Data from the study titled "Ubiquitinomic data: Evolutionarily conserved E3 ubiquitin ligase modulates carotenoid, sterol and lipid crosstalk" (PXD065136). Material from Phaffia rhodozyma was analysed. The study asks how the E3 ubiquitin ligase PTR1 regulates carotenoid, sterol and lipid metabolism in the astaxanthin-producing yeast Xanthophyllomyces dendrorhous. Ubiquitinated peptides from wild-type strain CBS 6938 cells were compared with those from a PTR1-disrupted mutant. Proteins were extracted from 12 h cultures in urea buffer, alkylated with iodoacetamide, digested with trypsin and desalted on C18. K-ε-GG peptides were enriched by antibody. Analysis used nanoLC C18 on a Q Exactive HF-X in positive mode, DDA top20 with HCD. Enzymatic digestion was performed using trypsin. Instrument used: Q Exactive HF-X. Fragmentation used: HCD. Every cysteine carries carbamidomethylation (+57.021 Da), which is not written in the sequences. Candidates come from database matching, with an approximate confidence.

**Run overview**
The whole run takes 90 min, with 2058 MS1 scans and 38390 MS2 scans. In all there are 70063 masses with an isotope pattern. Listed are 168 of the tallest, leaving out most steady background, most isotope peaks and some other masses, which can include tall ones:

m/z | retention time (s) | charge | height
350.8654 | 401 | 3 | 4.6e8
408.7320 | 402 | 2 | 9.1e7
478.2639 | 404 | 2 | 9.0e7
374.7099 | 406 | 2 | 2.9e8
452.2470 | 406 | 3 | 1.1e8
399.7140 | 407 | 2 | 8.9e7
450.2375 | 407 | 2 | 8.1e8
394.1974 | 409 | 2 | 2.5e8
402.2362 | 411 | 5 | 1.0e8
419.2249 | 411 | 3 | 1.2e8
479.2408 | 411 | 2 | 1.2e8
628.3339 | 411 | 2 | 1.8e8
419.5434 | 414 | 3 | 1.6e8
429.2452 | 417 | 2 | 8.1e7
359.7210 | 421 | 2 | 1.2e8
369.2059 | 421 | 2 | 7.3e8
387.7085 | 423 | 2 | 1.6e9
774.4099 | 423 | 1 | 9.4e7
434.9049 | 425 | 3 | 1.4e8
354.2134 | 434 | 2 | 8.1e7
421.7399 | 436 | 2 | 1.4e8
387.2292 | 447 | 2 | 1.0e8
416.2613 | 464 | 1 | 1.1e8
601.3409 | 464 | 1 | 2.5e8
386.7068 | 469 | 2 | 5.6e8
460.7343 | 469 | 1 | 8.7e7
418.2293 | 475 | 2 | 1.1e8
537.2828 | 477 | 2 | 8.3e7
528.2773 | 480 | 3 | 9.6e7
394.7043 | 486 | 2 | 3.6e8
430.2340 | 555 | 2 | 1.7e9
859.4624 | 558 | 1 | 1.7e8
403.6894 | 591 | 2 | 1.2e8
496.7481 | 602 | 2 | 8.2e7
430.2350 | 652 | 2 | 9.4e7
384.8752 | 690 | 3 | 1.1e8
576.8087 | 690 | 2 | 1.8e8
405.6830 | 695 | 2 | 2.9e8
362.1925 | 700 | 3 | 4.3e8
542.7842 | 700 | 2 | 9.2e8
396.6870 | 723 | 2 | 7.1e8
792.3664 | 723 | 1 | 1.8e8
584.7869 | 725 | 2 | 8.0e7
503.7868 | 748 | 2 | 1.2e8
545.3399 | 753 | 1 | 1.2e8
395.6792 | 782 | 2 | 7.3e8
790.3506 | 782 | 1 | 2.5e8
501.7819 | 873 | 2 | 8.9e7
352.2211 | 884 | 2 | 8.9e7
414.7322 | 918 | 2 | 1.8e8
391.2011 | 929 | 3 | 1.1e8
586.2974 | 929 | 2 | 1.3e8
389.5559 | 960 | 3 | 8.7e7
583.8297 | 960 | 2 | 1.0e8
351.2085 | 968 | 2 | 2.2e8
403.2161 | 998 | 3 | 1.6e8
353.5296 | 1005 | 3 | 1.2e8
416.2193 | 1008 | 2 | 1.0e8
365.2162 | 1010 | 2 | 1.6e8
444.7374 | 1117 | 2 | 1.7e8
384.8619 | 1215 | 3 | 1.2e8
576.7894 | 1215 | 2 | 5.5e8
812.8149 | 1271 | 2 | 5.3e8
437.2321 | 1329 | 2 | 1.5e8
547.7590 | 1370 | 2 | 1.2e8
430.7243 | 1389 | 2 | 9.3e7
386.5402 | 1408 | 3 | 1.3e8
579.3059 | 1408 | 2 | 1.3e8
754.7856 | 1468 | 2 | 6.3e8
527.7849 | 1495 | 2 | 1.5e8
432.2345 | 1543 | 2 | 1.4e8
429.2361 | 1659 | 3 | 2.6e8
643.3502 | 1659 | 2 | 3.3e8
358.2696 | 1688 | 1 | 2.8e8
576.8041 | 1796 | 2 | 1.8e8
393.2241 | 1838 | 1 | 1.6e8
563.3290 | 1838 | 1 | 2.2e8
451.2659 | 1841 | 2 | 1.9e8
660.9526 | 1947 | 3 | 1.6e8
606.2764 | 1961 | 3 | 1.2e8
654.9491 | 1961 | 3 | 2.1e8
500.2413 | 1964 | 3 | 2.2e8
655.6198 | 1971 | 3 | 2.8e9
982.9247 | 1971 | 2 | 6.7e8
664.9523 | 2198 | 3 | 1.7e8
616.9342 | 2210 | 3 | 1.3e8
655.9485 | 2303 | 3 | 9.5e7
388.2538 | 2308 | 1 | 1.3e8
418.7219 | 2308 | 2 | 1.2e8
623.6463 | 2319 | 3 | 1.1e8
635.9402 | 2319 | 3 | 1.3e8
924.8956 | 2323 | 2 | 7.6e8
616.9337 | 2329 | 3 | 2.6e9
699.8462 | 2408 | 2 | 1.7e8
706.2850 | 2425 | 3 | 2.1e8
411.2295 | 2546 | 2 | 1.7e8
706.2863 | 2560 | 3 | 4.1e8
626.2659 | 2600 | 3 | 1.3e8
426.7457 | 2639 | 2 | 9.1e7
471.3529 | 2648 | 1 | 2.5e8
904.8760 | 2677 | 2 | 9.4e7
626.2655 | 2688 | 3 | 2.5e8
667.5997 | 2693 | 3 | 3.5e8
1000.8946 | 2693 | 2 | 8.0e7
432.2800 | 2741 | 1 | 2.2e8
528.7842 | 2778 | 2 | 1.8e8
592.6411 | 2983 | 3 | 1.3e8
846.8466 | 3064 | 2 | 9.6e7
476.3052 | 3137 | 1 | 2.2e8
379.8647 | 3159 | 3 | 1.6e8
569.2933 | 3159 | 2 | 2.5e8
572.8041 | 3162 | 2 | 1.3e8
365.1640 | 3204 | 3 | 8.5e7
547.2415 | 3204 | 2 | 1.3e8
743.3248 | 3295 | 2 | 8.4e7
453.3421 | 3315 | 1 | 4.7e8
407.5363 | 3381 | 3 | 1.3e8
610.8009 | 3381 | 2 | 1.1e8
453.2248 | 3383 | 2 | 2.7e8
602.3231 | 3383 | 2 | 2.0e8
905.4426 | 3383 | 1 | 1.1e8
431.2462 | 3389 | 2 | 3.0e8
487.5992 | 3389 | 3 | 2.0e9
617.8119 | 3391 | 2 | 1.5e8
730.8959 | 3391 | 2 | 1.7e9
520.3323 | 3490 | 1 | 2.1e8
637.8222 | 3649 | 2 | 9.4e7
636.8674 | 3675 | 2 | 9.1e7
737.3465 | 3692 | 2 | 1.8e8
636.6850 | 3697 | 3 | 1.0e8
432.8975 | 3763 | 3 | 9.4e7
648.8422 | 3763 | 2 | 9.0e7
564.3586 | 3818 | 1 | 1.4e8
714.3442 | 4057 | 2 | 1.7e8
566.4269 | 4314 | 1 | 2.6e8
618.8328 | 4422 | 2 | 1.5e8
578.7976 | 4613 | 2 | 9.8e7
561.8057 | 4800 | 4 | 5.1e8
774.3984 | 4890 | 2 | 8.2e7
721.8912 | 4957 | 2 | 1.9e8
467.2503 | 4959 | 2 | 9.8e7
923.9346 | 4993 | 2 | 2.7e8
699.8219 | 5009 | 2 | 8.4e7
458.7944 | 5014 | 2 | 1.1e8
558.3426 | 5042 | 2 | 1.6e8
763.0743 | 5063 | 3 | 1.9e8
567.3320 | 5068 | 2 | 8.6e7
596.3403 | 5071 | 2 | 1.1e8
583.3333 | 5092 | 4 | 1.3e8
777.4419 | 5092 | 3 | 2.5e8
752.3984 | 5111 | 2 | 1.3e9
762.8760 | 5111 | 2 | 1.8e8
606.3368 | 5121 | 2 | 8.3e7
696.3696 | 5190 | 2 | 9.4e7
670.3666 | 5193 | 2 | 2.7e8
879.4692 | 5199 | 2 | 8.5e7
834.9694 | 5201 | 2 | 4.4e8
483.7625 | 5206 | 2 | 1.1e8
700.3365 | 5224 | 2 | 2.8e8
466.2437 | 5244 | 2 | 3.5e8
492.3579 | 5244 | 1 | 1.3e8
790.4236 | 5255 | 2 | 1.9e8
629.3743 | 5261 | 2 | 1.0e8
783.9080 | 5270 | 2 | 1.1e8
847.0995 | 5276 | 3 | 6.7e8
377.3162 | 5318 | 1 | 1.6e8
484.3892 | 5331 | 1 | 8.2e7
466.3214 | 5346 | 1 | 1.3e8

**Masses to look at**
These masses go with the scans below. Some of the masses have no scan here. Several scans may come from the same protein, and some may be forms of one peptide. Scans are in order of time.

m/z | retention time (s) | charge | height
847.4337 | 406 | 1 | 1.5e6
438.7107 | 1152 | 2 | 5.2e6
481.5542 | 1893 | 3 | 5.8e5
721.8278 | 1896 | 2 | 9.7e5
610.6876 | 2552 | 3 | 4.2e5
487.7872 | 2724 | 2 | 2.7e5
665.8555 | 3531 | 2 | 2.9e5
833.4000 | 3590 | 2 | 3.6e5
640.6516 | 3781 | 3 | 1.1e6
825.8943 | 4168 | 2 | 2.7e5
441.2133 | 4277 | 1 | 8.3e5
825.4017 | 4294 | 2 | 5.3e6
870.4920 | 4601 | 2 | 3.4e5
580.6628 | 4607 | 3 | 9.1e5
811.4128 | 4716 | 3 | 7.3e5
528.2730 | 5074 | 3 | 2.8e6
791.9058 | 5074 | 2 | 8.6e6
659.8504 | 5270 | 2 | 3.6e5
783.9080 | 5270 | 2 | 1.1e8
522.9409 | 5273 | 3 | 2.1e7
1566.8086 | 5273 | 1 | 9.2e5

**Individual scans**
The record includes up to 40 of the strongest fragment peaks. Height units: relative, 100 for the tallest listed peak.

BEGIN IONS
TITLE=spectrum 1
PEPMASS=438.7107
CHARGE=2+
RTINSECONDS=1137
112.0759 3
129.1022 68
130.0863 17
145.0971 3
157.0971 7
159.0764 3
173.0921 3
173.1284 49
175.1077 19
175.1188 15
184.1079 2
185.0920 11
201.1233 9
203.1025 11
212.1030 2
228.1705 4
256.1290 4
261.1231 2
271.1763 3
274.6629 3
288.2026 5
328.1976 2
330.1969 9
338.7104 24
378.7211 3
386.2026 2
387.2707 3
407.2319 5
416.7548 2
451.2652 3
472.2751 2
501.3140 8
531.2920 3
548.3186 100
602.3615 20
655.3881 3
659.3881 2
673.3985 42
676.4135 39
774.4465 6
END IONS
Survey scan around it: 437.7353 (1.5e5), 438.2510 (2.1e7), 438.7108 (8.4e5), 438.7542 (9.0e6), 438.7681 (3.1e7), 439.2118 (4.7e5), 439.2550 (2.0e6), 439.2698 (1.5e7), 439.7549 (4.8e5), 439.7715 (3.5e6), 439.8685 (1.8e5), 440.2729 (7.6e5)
First choice: GTMDPVEK - 35% / other - 65%
From: Transcriptional coregulator SSA1 (A0A0F7SQV1, Phaffia rhodozyma), if the peptide is right
Peaks accounted for:
- 472.28: y4
- 159.08: b2
- 129.10: y1-H2O
- 130.09: y1-NH3
Further peaks fit a co-eluting peptide: TTATNVIR, charge 2, m/z 438.25; its peaks: y1 175.12, b2 203.10, y2 288.20, y3 387.27, y4 501.31, y5 602.36, y6 673.40, y7 774.45

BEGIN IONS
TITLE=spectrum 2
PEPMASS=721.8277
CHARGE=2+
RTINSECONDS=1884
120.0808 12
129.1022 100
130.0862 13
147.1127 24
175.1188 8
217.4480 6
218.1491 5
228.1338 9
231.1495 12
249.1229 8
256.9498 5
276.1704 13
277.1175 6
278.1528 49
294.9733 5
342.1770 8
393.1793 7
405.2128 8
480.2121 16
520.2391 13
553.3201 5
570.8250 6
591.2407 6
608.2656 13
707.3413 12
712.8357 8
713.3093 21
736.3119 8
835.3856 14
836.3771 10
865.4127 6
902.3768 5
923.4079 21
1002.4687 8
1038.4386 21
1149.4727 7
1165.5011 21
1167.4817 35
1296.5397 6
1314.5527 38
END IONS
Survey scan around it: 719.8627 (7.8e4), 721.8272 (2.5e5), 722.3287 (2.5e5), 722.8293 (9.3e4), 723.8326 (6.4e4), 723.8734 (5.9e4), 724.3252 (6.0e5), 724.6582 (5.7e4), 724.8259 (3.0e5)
First choice: KFEDSEVQSDMK - 99%
From: Transcriptional coregulator SSA1 (A0A0F7SQV1, Phaffia rhodozyma)
Peaks accounted for:
- 147.11: y1
- 278.15: y2
- 393.18: y3
- 480.21: y4
- 608.27: y5
- 707.34: y6
- 836.38: y7
- 923.41: y8
- 1038.44: y9
- 1167.48: y10
- 1314.55: y11
- 276.17: b2
- 405.21: b3
- 520.24: b4
- 736.31: b6
- 835.39: b7
- 1165.50: b10
- 1296.54: b11
- 129.10: y1-H2O
- 130.09: y1-NH3
- 591.24: y5-NH3
- 1149.47: y10-H2O
- 713.31: parent-NH3^2+
- 228.13: int VQ
- 249.12: int FE-CO
- 277.12: int FE
- 120.08: imm. F

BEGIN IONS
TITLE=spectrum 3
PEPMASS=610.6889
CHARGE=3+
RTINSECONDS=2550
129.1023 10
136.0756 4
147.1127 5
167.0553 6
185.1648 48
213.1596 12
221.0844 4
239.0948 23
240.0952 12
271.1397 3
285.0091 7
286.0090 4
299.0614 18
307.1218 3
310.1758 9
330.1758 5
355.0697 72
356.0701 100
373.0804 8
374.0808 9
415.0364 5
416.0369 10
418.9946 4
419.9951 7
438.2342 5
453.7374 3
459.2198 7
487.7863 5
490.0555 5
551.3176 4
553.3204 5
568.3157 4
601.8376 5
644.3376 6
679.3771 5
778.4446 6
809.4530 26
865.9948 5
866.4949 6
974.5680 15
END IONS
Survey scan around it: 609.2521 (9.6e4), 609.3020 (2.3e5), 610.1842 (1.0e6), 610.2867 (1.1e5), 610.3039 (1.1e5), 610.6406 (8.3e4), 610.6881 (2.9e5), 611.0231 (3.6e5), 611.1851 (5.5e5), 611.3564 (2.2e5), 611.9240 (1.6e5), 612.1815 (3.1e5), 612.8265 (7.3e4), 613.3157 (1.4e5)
First choice: VISK(+114.04)EGKPVVQIQYK - 55% / VISKEGK(+114.04)PVVQIQYK - 40%
From: Transcriptional coregulator SSA1 (A0A0F7SQV1, Phaffia rhodozyma)
Peaks accounted for under the best match:
- 147.11: y1
- 310.18: y2
- 438.23: y3
- 551.32: y4
- 679.38: y5
- 778.44: y6
- 974.57: y8
- 487.79: y8^2+
- 809.45: y13^2+
- 865.99: y14^2+
- 213.16: b2
- 129.10: y1-H2O
- 185.16: a2
- 459.22: int SK(+114.04)E
- 136.08: imm. Y
- 866.49: y14^2+ M+1

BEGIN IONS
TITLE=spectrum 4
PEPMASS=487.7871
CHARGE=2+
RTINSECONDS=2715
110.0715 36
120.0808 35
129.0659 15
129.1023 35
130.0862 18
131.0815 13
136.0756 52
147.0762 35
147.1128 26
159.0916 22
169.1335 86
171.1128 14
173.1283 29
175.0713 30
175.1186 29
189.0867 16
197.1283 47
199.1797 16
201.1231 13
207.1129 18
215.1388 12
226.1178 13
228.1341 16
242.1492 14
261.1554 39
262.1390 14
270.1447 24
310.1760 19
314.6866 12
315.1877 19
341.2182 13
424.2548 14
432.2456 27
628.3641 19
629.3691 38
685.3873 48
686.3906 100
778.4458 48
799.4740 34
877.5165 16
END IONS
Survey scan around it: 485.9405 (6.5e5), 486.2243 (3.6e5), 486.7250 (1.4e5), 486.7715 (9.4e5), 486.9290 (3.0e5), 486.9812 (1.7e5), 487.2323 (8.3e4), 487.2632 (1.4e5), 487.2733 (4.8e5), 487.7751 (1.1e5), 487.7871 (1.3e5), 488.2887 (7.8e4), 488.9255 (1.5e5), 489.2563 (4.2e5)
First choice: PVVQIQYK - 98%
From: Transcriptional coregulator SSA1 (A0A0F7SQV1, Phaffia rhodozyma)
Peaks accounted for:
- 147.11: y1
- 310.18: y2
- 778.45: y6
- 877.52: y7
- 197.13: b2
- 424.25: b4
- 129.10: y1-H2O
- 130.09: y1-NH3
- 169.13: a2
- 341.22: int VQI
- 136.08: imm. Y

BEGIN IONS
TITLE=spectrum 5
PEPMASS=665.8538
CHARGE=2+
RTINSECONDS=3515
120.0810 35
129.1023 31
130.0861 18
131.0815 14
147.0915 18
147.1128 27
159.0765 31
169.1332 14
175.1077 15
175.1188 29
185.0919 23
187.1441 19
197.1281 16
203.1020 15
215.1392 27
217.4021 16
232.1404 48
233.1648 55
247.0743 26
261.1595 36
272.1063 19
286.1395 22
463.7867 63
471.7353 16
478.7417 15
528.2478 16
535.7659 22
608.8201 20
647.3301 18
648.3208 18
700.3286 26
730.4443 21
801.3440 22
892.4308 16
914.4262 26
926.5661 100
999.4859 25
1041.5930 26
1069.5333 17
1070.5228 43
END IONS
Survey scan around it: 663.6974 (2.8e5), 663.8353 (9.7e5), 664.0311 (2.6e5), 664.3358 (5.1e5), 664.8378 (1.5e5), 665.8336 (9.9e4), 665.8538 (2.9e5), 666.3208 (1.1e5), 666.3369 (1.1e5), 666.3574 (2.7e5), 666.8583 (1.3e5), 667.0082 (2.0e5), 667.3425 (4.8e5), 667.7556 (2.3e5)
First choice: GTMDPVEK(+114.04)VLK - 98%
From: Transcriptional coregulator SSA1 (A0A0F7SQV1, Phaffia rhodozyma)
Peaks accounted for:
- 147.11: y1
- 730.44: y5
- 926.57: y7
- 463.79: y7^2+
- 1041.59: y8
- 159.08: b2
- 129.10: y1-H2O
- 130.09: y1-NH3
- 272.11: b3-H2O
- 131.08: a2

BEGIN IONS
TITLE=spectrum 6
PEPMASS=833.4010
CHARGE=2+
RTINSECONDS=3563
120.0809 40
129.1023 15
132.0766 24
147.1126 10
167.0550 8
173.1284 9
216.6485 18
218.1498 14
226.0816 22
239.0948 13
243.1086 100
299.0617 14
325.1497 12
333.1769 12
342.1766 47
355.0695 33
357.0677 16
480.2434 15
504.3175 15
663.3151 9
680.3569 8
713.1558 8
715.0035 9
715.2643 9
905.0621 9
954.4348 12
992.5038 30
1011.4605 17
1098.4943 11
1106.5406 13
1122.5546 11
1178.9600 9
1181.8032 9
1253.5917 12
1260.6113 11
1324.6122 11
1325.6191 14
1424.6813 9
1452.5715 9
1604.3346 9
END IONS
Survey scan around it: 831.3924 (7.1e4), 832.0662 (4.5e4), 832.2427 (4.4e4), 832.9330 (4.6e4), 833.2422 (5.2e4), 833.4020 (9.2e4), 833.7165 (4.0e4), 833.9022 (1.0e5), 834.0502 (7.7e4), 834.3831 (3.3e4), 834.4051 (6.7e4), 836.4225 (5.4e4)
First choice: NQVAM(+15.99)NPTNSIFDAK - 99%
From: Transcriptional coregulator SSA1 (A0A0F7SQV1, Phaffia rhodozyma)
Peaks accounted for:
- 147.11: y1
- 218.15: y2
- 333.18: y3
- 480.24: y4
- 680.36: y6
- 992.50: y9
- 1106.54: y10
- 1253.59: y11
- 1324.61: y12
- 243.11: b2
- 342.18: b3
- 129.10: y1-H2O
- 226.08: b2-NH3
- 325.15: b3-NH3
- 1122.55: b11-CH4SO
- 120.08: imm. F
- 1325.62: y12 M+1

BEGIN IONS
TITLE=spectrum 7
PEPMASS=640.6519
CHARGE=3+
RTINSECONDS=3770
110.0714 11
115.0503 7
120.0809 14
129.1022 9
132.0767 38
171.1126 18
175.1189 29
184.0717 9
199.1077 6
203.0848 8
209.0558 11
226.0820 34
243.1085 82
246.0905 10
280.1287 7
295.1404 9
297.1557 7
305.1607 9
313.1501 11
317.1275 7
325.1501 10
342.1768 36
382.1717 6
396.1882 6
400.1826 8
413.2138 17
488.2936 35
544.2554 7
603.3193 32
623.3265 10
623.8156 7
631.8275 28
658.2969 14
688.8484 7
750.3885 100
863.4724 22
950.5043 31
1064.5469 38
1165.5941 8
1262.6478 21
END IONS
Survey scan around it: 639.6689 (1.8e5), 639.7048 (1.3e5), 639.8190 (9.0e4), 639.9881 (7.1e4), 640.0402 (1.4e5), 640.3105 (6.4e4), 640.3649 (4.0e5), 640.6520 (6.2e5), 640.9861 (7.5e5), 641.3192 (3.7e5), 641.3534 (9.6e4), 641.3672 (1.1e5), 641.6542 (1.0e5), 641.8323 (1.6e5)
First choice: NQVAMNPTNSIFDAK(+114.04)R - 99%
From: Transcriptional coregulator SSA1 (A0A0F7SQV1, Phaffia rhodozyma)
Peaks accounted for:
- 175.12: y1
- 488.29: y3
- 603.32: y4
- 750.39: y5
- 863.47: y6
- 950.50: y7
- 1064.55: y8
- 1165.59: y9
- 1262.65: y10
- 631.83: y10^2+
- 688.85: y11^2+
- 243.11: b2
- 342.18: b3
- 413.21: b4
- 544.26: b5
- 658.30: b6
- 226.08: b2-NH3
- 325.15: b3-NH3
- 396.19: b4-NH3
- 171.11: int VA
- 199.11: int PT
- 203.08: int AM
- 246.09: int MN
- 295.14: int NPT-H2O
- 313.15: int NPT
- 317.13: int AMN
- 400.18: int PTNS
- 120.08: imm. F

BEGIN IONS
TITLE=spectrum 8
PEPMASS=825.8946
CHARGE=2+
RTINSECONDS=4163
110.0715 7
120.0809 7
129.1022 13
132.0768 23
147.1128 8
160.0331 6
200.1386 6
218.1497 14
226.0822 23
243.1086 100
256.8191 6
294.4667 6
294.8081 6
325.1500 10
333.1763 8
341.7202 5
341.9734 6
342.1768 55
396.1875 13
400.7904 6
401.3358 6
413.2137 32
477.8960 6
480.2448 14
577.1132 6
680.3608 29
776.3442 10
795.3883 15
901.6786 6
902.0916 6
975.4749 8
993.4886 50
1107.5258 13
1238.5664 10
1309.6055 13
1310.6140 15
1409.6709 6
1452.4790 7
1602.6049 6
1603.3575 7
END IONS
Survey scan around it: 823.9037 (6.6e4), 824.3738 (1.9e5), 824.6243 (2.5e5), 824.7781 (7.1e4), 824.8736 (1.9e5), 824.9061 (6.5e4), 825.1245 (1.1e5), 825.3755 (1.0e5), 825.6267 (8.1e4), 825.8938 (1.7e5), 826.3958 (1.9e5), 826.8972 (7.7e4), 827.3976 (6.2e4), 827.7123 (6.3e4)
Compared with scan 6, the neutral mass is about 15.01 Da lighter. Shared peaks include scan 6's b2, b3, y1, y2, y3, y4 and y6. Moved by the same mass: scan 6's y11 to 1238.57, y12 to 1309.61.
First choice: NQVAMNPTN(+0.98)SIFDAK - 99%
From: Transcriptional coregulator SSA1 (A0A0F7SQV1, Phaffia rhodozyma)
Peaks accounted for:
- 147.11: y1
- 218.15: y2
- 333.18: y3
- 480.24: y4
- 680.36: y6
- 795.39: y7
- 993.49: y9
- 1107.53: y10
- 1238.57: y11
- 1309.61: y12
- 243.11: b2
- 342.18: b3
- 413.21: b4
- 129.10: y1-H2O
- 200.14: y2-H2O
- 975.47: y9-H2O
- 226.08: b2-NH3
- 325.15: b3-NH3
- 396.19: b4-NH3
- 120.08: imm. F
- 1310.61: y12 M+1

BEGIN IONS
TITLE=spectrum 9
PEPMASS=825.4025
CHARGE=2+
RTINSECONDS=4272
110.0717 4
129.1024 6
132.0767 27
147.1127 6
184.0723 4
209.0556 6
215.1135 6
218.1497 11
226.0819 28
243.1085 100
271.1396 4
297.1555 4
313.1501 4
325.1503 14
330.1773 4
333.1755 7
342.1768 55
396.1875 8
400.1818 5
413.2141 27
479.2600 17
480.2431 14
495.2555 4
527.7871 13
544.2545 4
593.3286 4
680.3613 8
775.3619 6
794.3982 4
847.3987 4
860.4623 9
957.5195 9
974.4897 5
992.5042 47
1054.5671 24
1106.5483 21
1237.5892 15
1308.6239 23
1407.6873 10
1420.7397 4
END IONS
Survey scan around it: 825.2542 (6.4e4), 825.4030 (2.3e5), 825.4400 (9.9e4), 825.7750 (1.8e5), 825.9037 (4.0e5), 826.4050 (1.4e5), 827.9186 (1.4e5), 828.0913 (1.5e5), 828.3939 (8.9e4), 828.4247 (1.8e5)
Relative to scan 8, this peptide measures about 0.98 Da lighter. Recurring here: scan 8's b2, b3, b4, y1, y2, y3, y4 and y6. Shifted by that mass: scan 8's y7 to 794.40, y9 to 992.50, y10 to 1106.55, y11 to 1237.59, y12 to 1308.62.
First choice: NQVAMNPTNSIFDAK - 99%
From: Transcriptional coregulator SSA1 (A0A0F7SQV1, Phaffia rhodozyma)
Peaks accounted for:
- 147.11: y1
- 218.15: y2
- 333.18: y3
- 480.24: y4
- 593.33: y5
- 680.36: y6
- 794.40: y7
- 992.50: y9
- 1106.55: y10
- 1237.59: y11
- 1308.62: y12
- 1407.69: y13
- 243.11: b2
- 342.18: b3
- 413.21: b4
- 544.25: b5
- 129.10: y1-H2O
- 974.49: y9-H2O
- 226.08: b2-NH3
- 325.15: b3-NH3
- 396.19: b4-NH3
- 215.11: a2
- 313.15: int NPT
- 400.18: int PTNS

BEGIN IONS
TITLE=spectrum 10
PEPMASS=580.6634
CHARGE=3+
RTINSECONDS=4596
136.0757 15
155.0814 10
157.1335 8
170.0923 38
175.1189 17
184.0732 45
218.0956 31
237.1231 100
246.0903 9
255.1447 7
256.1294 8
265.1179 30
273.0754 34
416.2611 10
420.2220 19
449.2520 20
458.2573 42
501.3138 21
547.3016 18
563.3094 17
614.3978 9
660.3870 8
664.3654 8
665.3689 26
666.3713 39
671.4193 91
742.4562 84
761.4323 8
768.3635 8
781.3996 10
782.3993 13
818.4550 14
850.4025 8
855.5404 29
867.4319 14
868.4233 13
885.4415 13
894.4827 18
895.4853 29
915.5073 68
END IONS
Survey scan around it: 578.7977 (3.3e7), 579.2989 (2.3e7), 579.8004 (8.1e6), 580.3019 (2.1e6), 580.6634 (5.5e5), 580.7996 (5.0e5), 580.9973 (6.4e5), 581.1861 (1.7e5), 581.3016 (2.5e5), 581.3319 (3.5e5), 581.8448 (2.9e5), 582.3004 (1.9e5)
First choice: QATK(+114.04)DAGVIAGLNVLR - 90%
From: Transcriptional coregulator SSA1 (A0A0F7SQV1, Phaffia rhodozyma)
Peaks accounted for:
- 175.12: y1
- 501.31: y4
- 614.40: y5
- 671.42: y6
- 742.46: y7
- 855.54: y8
- 885.44: b8
- 768.36: b7-H2O
- 867.43: b8-H2O
- 868.42: b8-NH3

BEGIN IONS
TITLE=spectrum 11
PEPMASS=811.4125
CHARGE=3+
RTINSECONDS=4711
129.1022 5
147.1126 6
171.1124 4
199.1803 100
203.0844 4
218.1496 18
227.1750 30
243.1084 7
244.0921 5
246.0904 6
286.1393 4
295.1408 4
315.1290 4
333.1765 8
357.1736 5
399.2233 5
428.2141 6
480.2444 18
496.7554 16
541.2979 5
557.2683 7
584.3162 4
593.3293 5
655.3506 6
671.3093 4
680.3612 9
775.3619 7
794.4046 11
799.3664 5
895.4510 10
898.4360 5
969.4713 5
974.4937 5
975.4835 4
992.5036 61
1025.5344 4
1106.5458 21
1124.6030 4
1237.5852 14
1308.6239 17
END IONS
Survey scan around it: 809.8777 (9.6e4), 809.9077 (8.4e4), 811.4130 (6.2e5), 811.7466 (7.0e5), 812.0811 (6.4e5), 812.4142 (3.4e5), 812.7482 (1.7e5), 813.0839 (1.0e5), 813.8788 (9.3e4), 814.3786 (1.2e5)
Against scan 9, this peptide measures about 782.43 Da heavier. Recurring here: scan 9's y4, y5, y6, y7, y9, y10, y11 and y12. Moved by the same mass: scan 9's b2 to 1025.53 (b9 here), b3 to 1124.60 (b10 here).
First choice: LIGDAAK(+114.04)NQVAMNPTNSIFDAK - 99%
From: Transcriptional coregulator SSA1 (A0A0F7SQV1, Phaffia rhodozyma)
Peaks accounted for:
- 147.11: y1
- 218.15: y2
- 333.18: y3
- 480.24: y4
- 593.33: y5
- 680.36: y6
- 794.40: y7
- 895.45: y8
- 992.50: y9
- 496.76: y9^2+
- 1106.55: y10
- 1237.59: y11
- 1308.62: y12
- 227.18: b2
- 399.22: b4
- 541.30: b6
- 1025.53: b9
- 1124.60: b10
- 129.10: y1-H2O
- 974.49: y9-H2O
- 975.48: y9-NH3
- 199.18: a2
- 171.11: int IG
- 203.08: int AM
- 243.11: int NQ
- 244.09: int GDA
- 246.09: int MN
- 286.14: int IGD
- 315.13: int GDAA
- 357.17: int IGDA
- 584.32: int K(+114.04)NQV

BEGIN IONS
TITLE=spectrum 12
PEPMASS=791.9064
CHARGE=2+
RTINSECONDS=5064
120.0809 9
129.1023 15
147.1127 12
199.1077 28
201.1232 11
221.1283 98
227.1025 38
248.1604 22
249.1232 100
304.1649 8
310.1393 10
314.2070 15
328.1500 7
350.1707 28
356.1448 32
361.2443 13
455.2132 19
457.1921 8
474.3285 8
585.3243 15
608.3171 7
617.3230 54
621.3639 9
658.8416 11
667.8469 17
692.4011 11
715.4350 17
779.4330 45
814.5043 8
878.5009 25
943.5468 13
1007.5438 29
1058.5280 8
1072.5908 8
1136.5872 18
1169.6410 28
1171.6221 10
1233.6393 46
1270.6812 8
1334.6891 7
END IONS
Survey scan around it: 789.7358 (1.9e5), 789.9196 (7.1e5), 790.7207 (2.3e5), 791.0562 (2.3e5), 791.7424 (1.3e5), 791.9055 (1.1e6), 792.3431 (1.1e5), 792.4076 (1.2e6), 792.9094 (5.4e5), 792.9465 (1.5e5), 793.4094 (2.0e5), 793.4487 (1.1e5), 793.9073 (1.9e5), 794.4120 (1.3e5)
First choice: TFTPEEVSAM(+15.99)ILTK - 99%
From: Transcriptional coregulator SSA1 (A0A0F7SQV1, Phaffia rhodozyma)
Peaks accounted for:
- 147.11: y1
- 248.16: y2
- 361.24: y3
- 474.33: y4
- 621.36: y5
- 692.40: y6
- 779.43: y7
- 878.50: y8
- 1007.54: y9
- 1136.59: y10
- 1233.64: y11
- 617.32: y11^2+
- 1334.69: y12
- 667.85: y12^2+
- 249.12: b2
- 350.17: b3
- 129.10: y1-H2O
- 715.44: y7-CH4SO
- 814.50: y8-CH4SO
- 943.55: y9-CH4SO
- 1072.59: y10-CH4SO
- 1169.64: y11-CH4SO
- 585.32: y11-CH4SO^2+
- 608.32: y11-H2O^2+
- 1270.68: y12-CH4SO
- 658.84: y12-H2O^2+
- 221.13: a2
- 199.11: int TP
- 227.10: int PE
- 310.14: int TPE-H2O
- 328.15: int TPE
- 356.14: int PEE
- 455.21: int PEEV
- 457.19: int TPEE
- 120.08: imm. F

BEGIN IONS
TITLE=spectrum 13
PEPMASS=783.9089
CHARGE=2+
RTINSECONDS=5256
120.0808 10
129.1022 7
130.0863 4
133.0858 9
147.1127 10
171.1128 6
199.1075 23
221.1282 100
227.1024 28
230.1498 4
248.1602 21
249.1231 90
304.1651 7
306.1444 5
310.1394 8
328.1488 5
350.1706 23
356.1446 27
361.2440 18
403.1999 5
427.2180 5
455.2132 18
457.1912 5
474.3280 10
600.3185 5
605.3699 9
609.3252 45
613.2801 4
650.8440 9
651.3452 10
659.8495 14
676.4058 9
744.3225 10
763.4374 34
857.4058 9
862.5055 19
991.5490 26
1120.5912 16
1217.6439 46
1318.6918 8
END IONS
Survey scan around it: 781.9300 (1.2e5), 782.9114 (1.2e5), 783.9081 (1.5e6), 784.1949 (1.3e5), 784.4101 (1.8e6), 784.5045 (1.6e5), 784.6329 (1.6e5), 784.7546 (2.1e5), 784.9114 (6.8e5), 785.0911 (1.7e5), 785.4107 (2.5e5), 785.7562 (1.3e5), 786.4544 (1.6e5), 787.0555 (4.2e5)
Against scan 12, this peptide measures about 15.99 Da lighter. Recurring here: scan 12's b2, b3, y1, y2, y3 and y4. Shifted by that mass: that scan's y5 to 605.37, y6 to 676.41, y7 to 763.44, y8 to 862.51, y9 to 991.55.
First choice: TFTPEEVSAMILTK - 99%
From: Transcriptional coregulator SSA1 (A0A0F7SQV1, Phaffia rhodozyma)
Peaks accounted for:
- 147.11: y1
- 248.16: y2
- 361.24: y3
- 474.33: y4
- 605.37: y5
- 676.41: y6
- 763.44: y7
- 862.51: y8
- 991.55: y9
- 1120.59: y10
- 1217.64: y11
- 609.33: y11^2+
- 1318.69: y12
- 659.85: y12^2+
- 249.12: b2
- 350.17: b3
- 129.10: y1-H2O
- 130.09: y1-NH3
- 230.15: y2-H2O
- 600.32: y11-H2O^2+
- 650.84: y12-H2O^2+
- 221.13: a2
- 171.11: int TP-CO
- 199.11: int TP
- 227.10: int PE
- 310.14: int TPE-H2O
- 328.15: int TPE
- 356.14: int PEE
- 403.20: int SAMI
- 455.21: int PEEV
- 457.19: int TPEE
- 613.28: int PEEVSA
- 120.08: imm. F
- 651.35: y12-H2O^2+ M+1

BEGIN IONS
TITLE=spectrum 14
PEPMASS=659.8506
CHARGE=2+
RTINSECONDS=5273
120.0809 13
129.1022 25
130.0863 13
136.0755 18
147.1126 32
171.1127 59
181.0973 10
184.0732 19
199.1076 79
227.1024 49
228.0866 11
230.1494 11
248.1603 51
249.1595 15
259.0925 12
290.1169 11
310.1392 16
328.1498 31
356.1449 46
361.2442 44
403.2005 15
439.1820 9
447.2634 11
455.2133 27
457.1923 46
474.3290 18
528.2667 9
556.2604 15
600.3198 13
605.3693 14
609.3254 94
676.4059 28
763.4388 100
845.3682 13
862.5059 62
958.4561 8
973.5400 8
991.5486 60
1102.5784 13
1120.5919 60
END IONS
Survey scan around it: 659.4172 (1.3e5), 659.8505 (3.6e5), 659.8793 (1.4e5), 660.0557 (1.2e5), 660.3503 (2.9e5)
Compared with scan 13, this peptide measures about 248.12 Da lighter. The two peak together, so the shorter may have broken off the longer in the ion source. Recurring here: scan 13's y4, y5, y6, y7, y8, y9, y10 and y11^2+.
First choice: TPEEVSAMILTK - 99%
From: Transcriptional coregulator SSA1 (A0A0F7SQV1, Phaffia rhodozyma)
Peaks accounted for:
- 147.11: y1
- 248.16: y2
- 361.24: y3
- 474.33: y4
- 605.37: y5
- 676.41: y6
- 763.44: y7
- 862.51: y8
- 991.55: y9
- 1120.59: y10
- 609.33: y11^2+
- 199.11: b2
- 328.15: b3
- 457.19: b4
- 556.26: b5
- 845.37: b8
- 958.46: b9
- 129.10: y1-H2O
- 130.09: y1-NH3
- 230.15: y2-H2O
- 973.54: y9-H2O
- 1102.58: y10-H2O
- 600.32: y11-H2O^2+
- 181.10: b2-H2O
- 310.14: b3-H2O
- 439.18: b4-H2O
- 171.11: a2
- 528.27: a5
- 227.10: int PE
- 259.09: int EE
- 290.12: int SAM
- 356.14: int PEE
- 403.20: int SAMI
- 455.21: int PEEV

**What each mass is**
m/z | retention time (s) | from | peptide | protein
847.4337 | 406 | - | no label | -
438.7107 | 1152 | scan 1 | GTMDPVEK (only a guess) | Transcriptional coregulator SSA1 (A0A0F7SQV1), if the peptide is right
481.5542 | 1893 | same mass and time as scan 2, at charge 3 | KFEDSEVQSDMK | Transcriptional coregulator SSA1 (A0A0F7SQV1)
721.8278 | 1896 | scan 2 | KFEDSEVQSDMK | Transcriptional coregulator SSA1 (A0A0F7SQV1)
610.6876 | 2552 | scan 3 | VISK(+114.04)EGKPVVQIQYK (site uncertain) | Transcriptional coregulator SSA1 (A0A0F7SQV1)
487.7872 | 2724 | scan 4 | PVVQIQYK | Transcriptional coregulator SSA1 (A0A0F7SQV1)
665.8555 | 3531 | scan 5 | GTMDPVEK(+114.04)VLK | Transcriptional coregulator SSA1 (A0A0F7SQV1)
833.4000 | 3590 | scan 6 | NQVAM(+15.99)NPTNSIFDAK | Transcriptional coregulator SSA1 (A0A0F7SQV1)
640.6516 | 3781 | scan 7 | NQVAMNPTNSIFDAK(+114.04)R | Transcriptional coregulator SSA1 (A0A0F7SQV1)
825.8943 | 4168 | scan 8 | NQVAMNPTN(+0.98)SIFDAK | Transcriptional coregulator SSA1 (A0A0F7SQV1)
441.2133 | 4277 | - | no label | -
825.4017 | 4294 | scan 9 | NQVAMNPTNSIFDAK | Transcriptional coregulator SSA1 (A0A0F7SQV1)
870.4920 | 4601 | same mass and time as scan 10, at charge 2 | QATK(+114.04)DAGVIAGLNVLR | Transcriptional coregulator SSA1 (A0A0F7SQV1)
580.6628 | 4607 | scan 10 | QATK(+114.04)DAGVIAGLNVLR | Transcriptional coregulator SSA1 (A0A0F7SQV1)
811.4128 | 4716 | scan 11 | LIGDAAK(+114.04)NQVAMNPTNSIFDAK | Transcriptional coregulator SSA1 (A0A0F7SQV1)
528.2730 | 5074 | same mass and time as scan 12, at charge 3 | TFTPEEVSAM(+15.99)ILTK | Transcriptional coregulator SSA1 (A0A0F7SQV1)
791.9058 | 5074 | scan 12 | TFTPEEVSAM(+15.99)ILTK | Transcriptional coregulator SSA1 (A0A0F7SQV1)
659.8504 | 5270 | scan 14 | TPEEVSAMILTK | Transcriptional coregulator SSA1 (A0A0F7SQV1)
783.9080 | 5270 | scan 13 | TFTPEEVSAMILTK | Transcriptional coregulator SSA1 (A0A0F7SQV1)
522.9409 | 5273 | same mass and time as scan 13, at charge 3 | TFTPEEVSAMILTK | Transcriptional coregulator SSA1 (A0A0F7SQV1)
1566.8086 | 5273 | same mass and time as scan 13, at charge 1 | TFTPEEVSAMILTK | Transcriptional coregulator SSA1 (A0A0F7SQV1)

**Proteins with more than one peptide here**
- Scans 2, 3, 4, 5, 6, 7, 8, 9, 10, 11, 12, 13 and 14: 10 peptides of Transcriptional coregulator SSA1 (A0A0F7SQV1, Phaffia rhodozyma). These scans cover residues 50-72, 77-88, 94-108, 113-126, 156-171 and 312-322 of its 639 residues. Scan 1 may belong here too.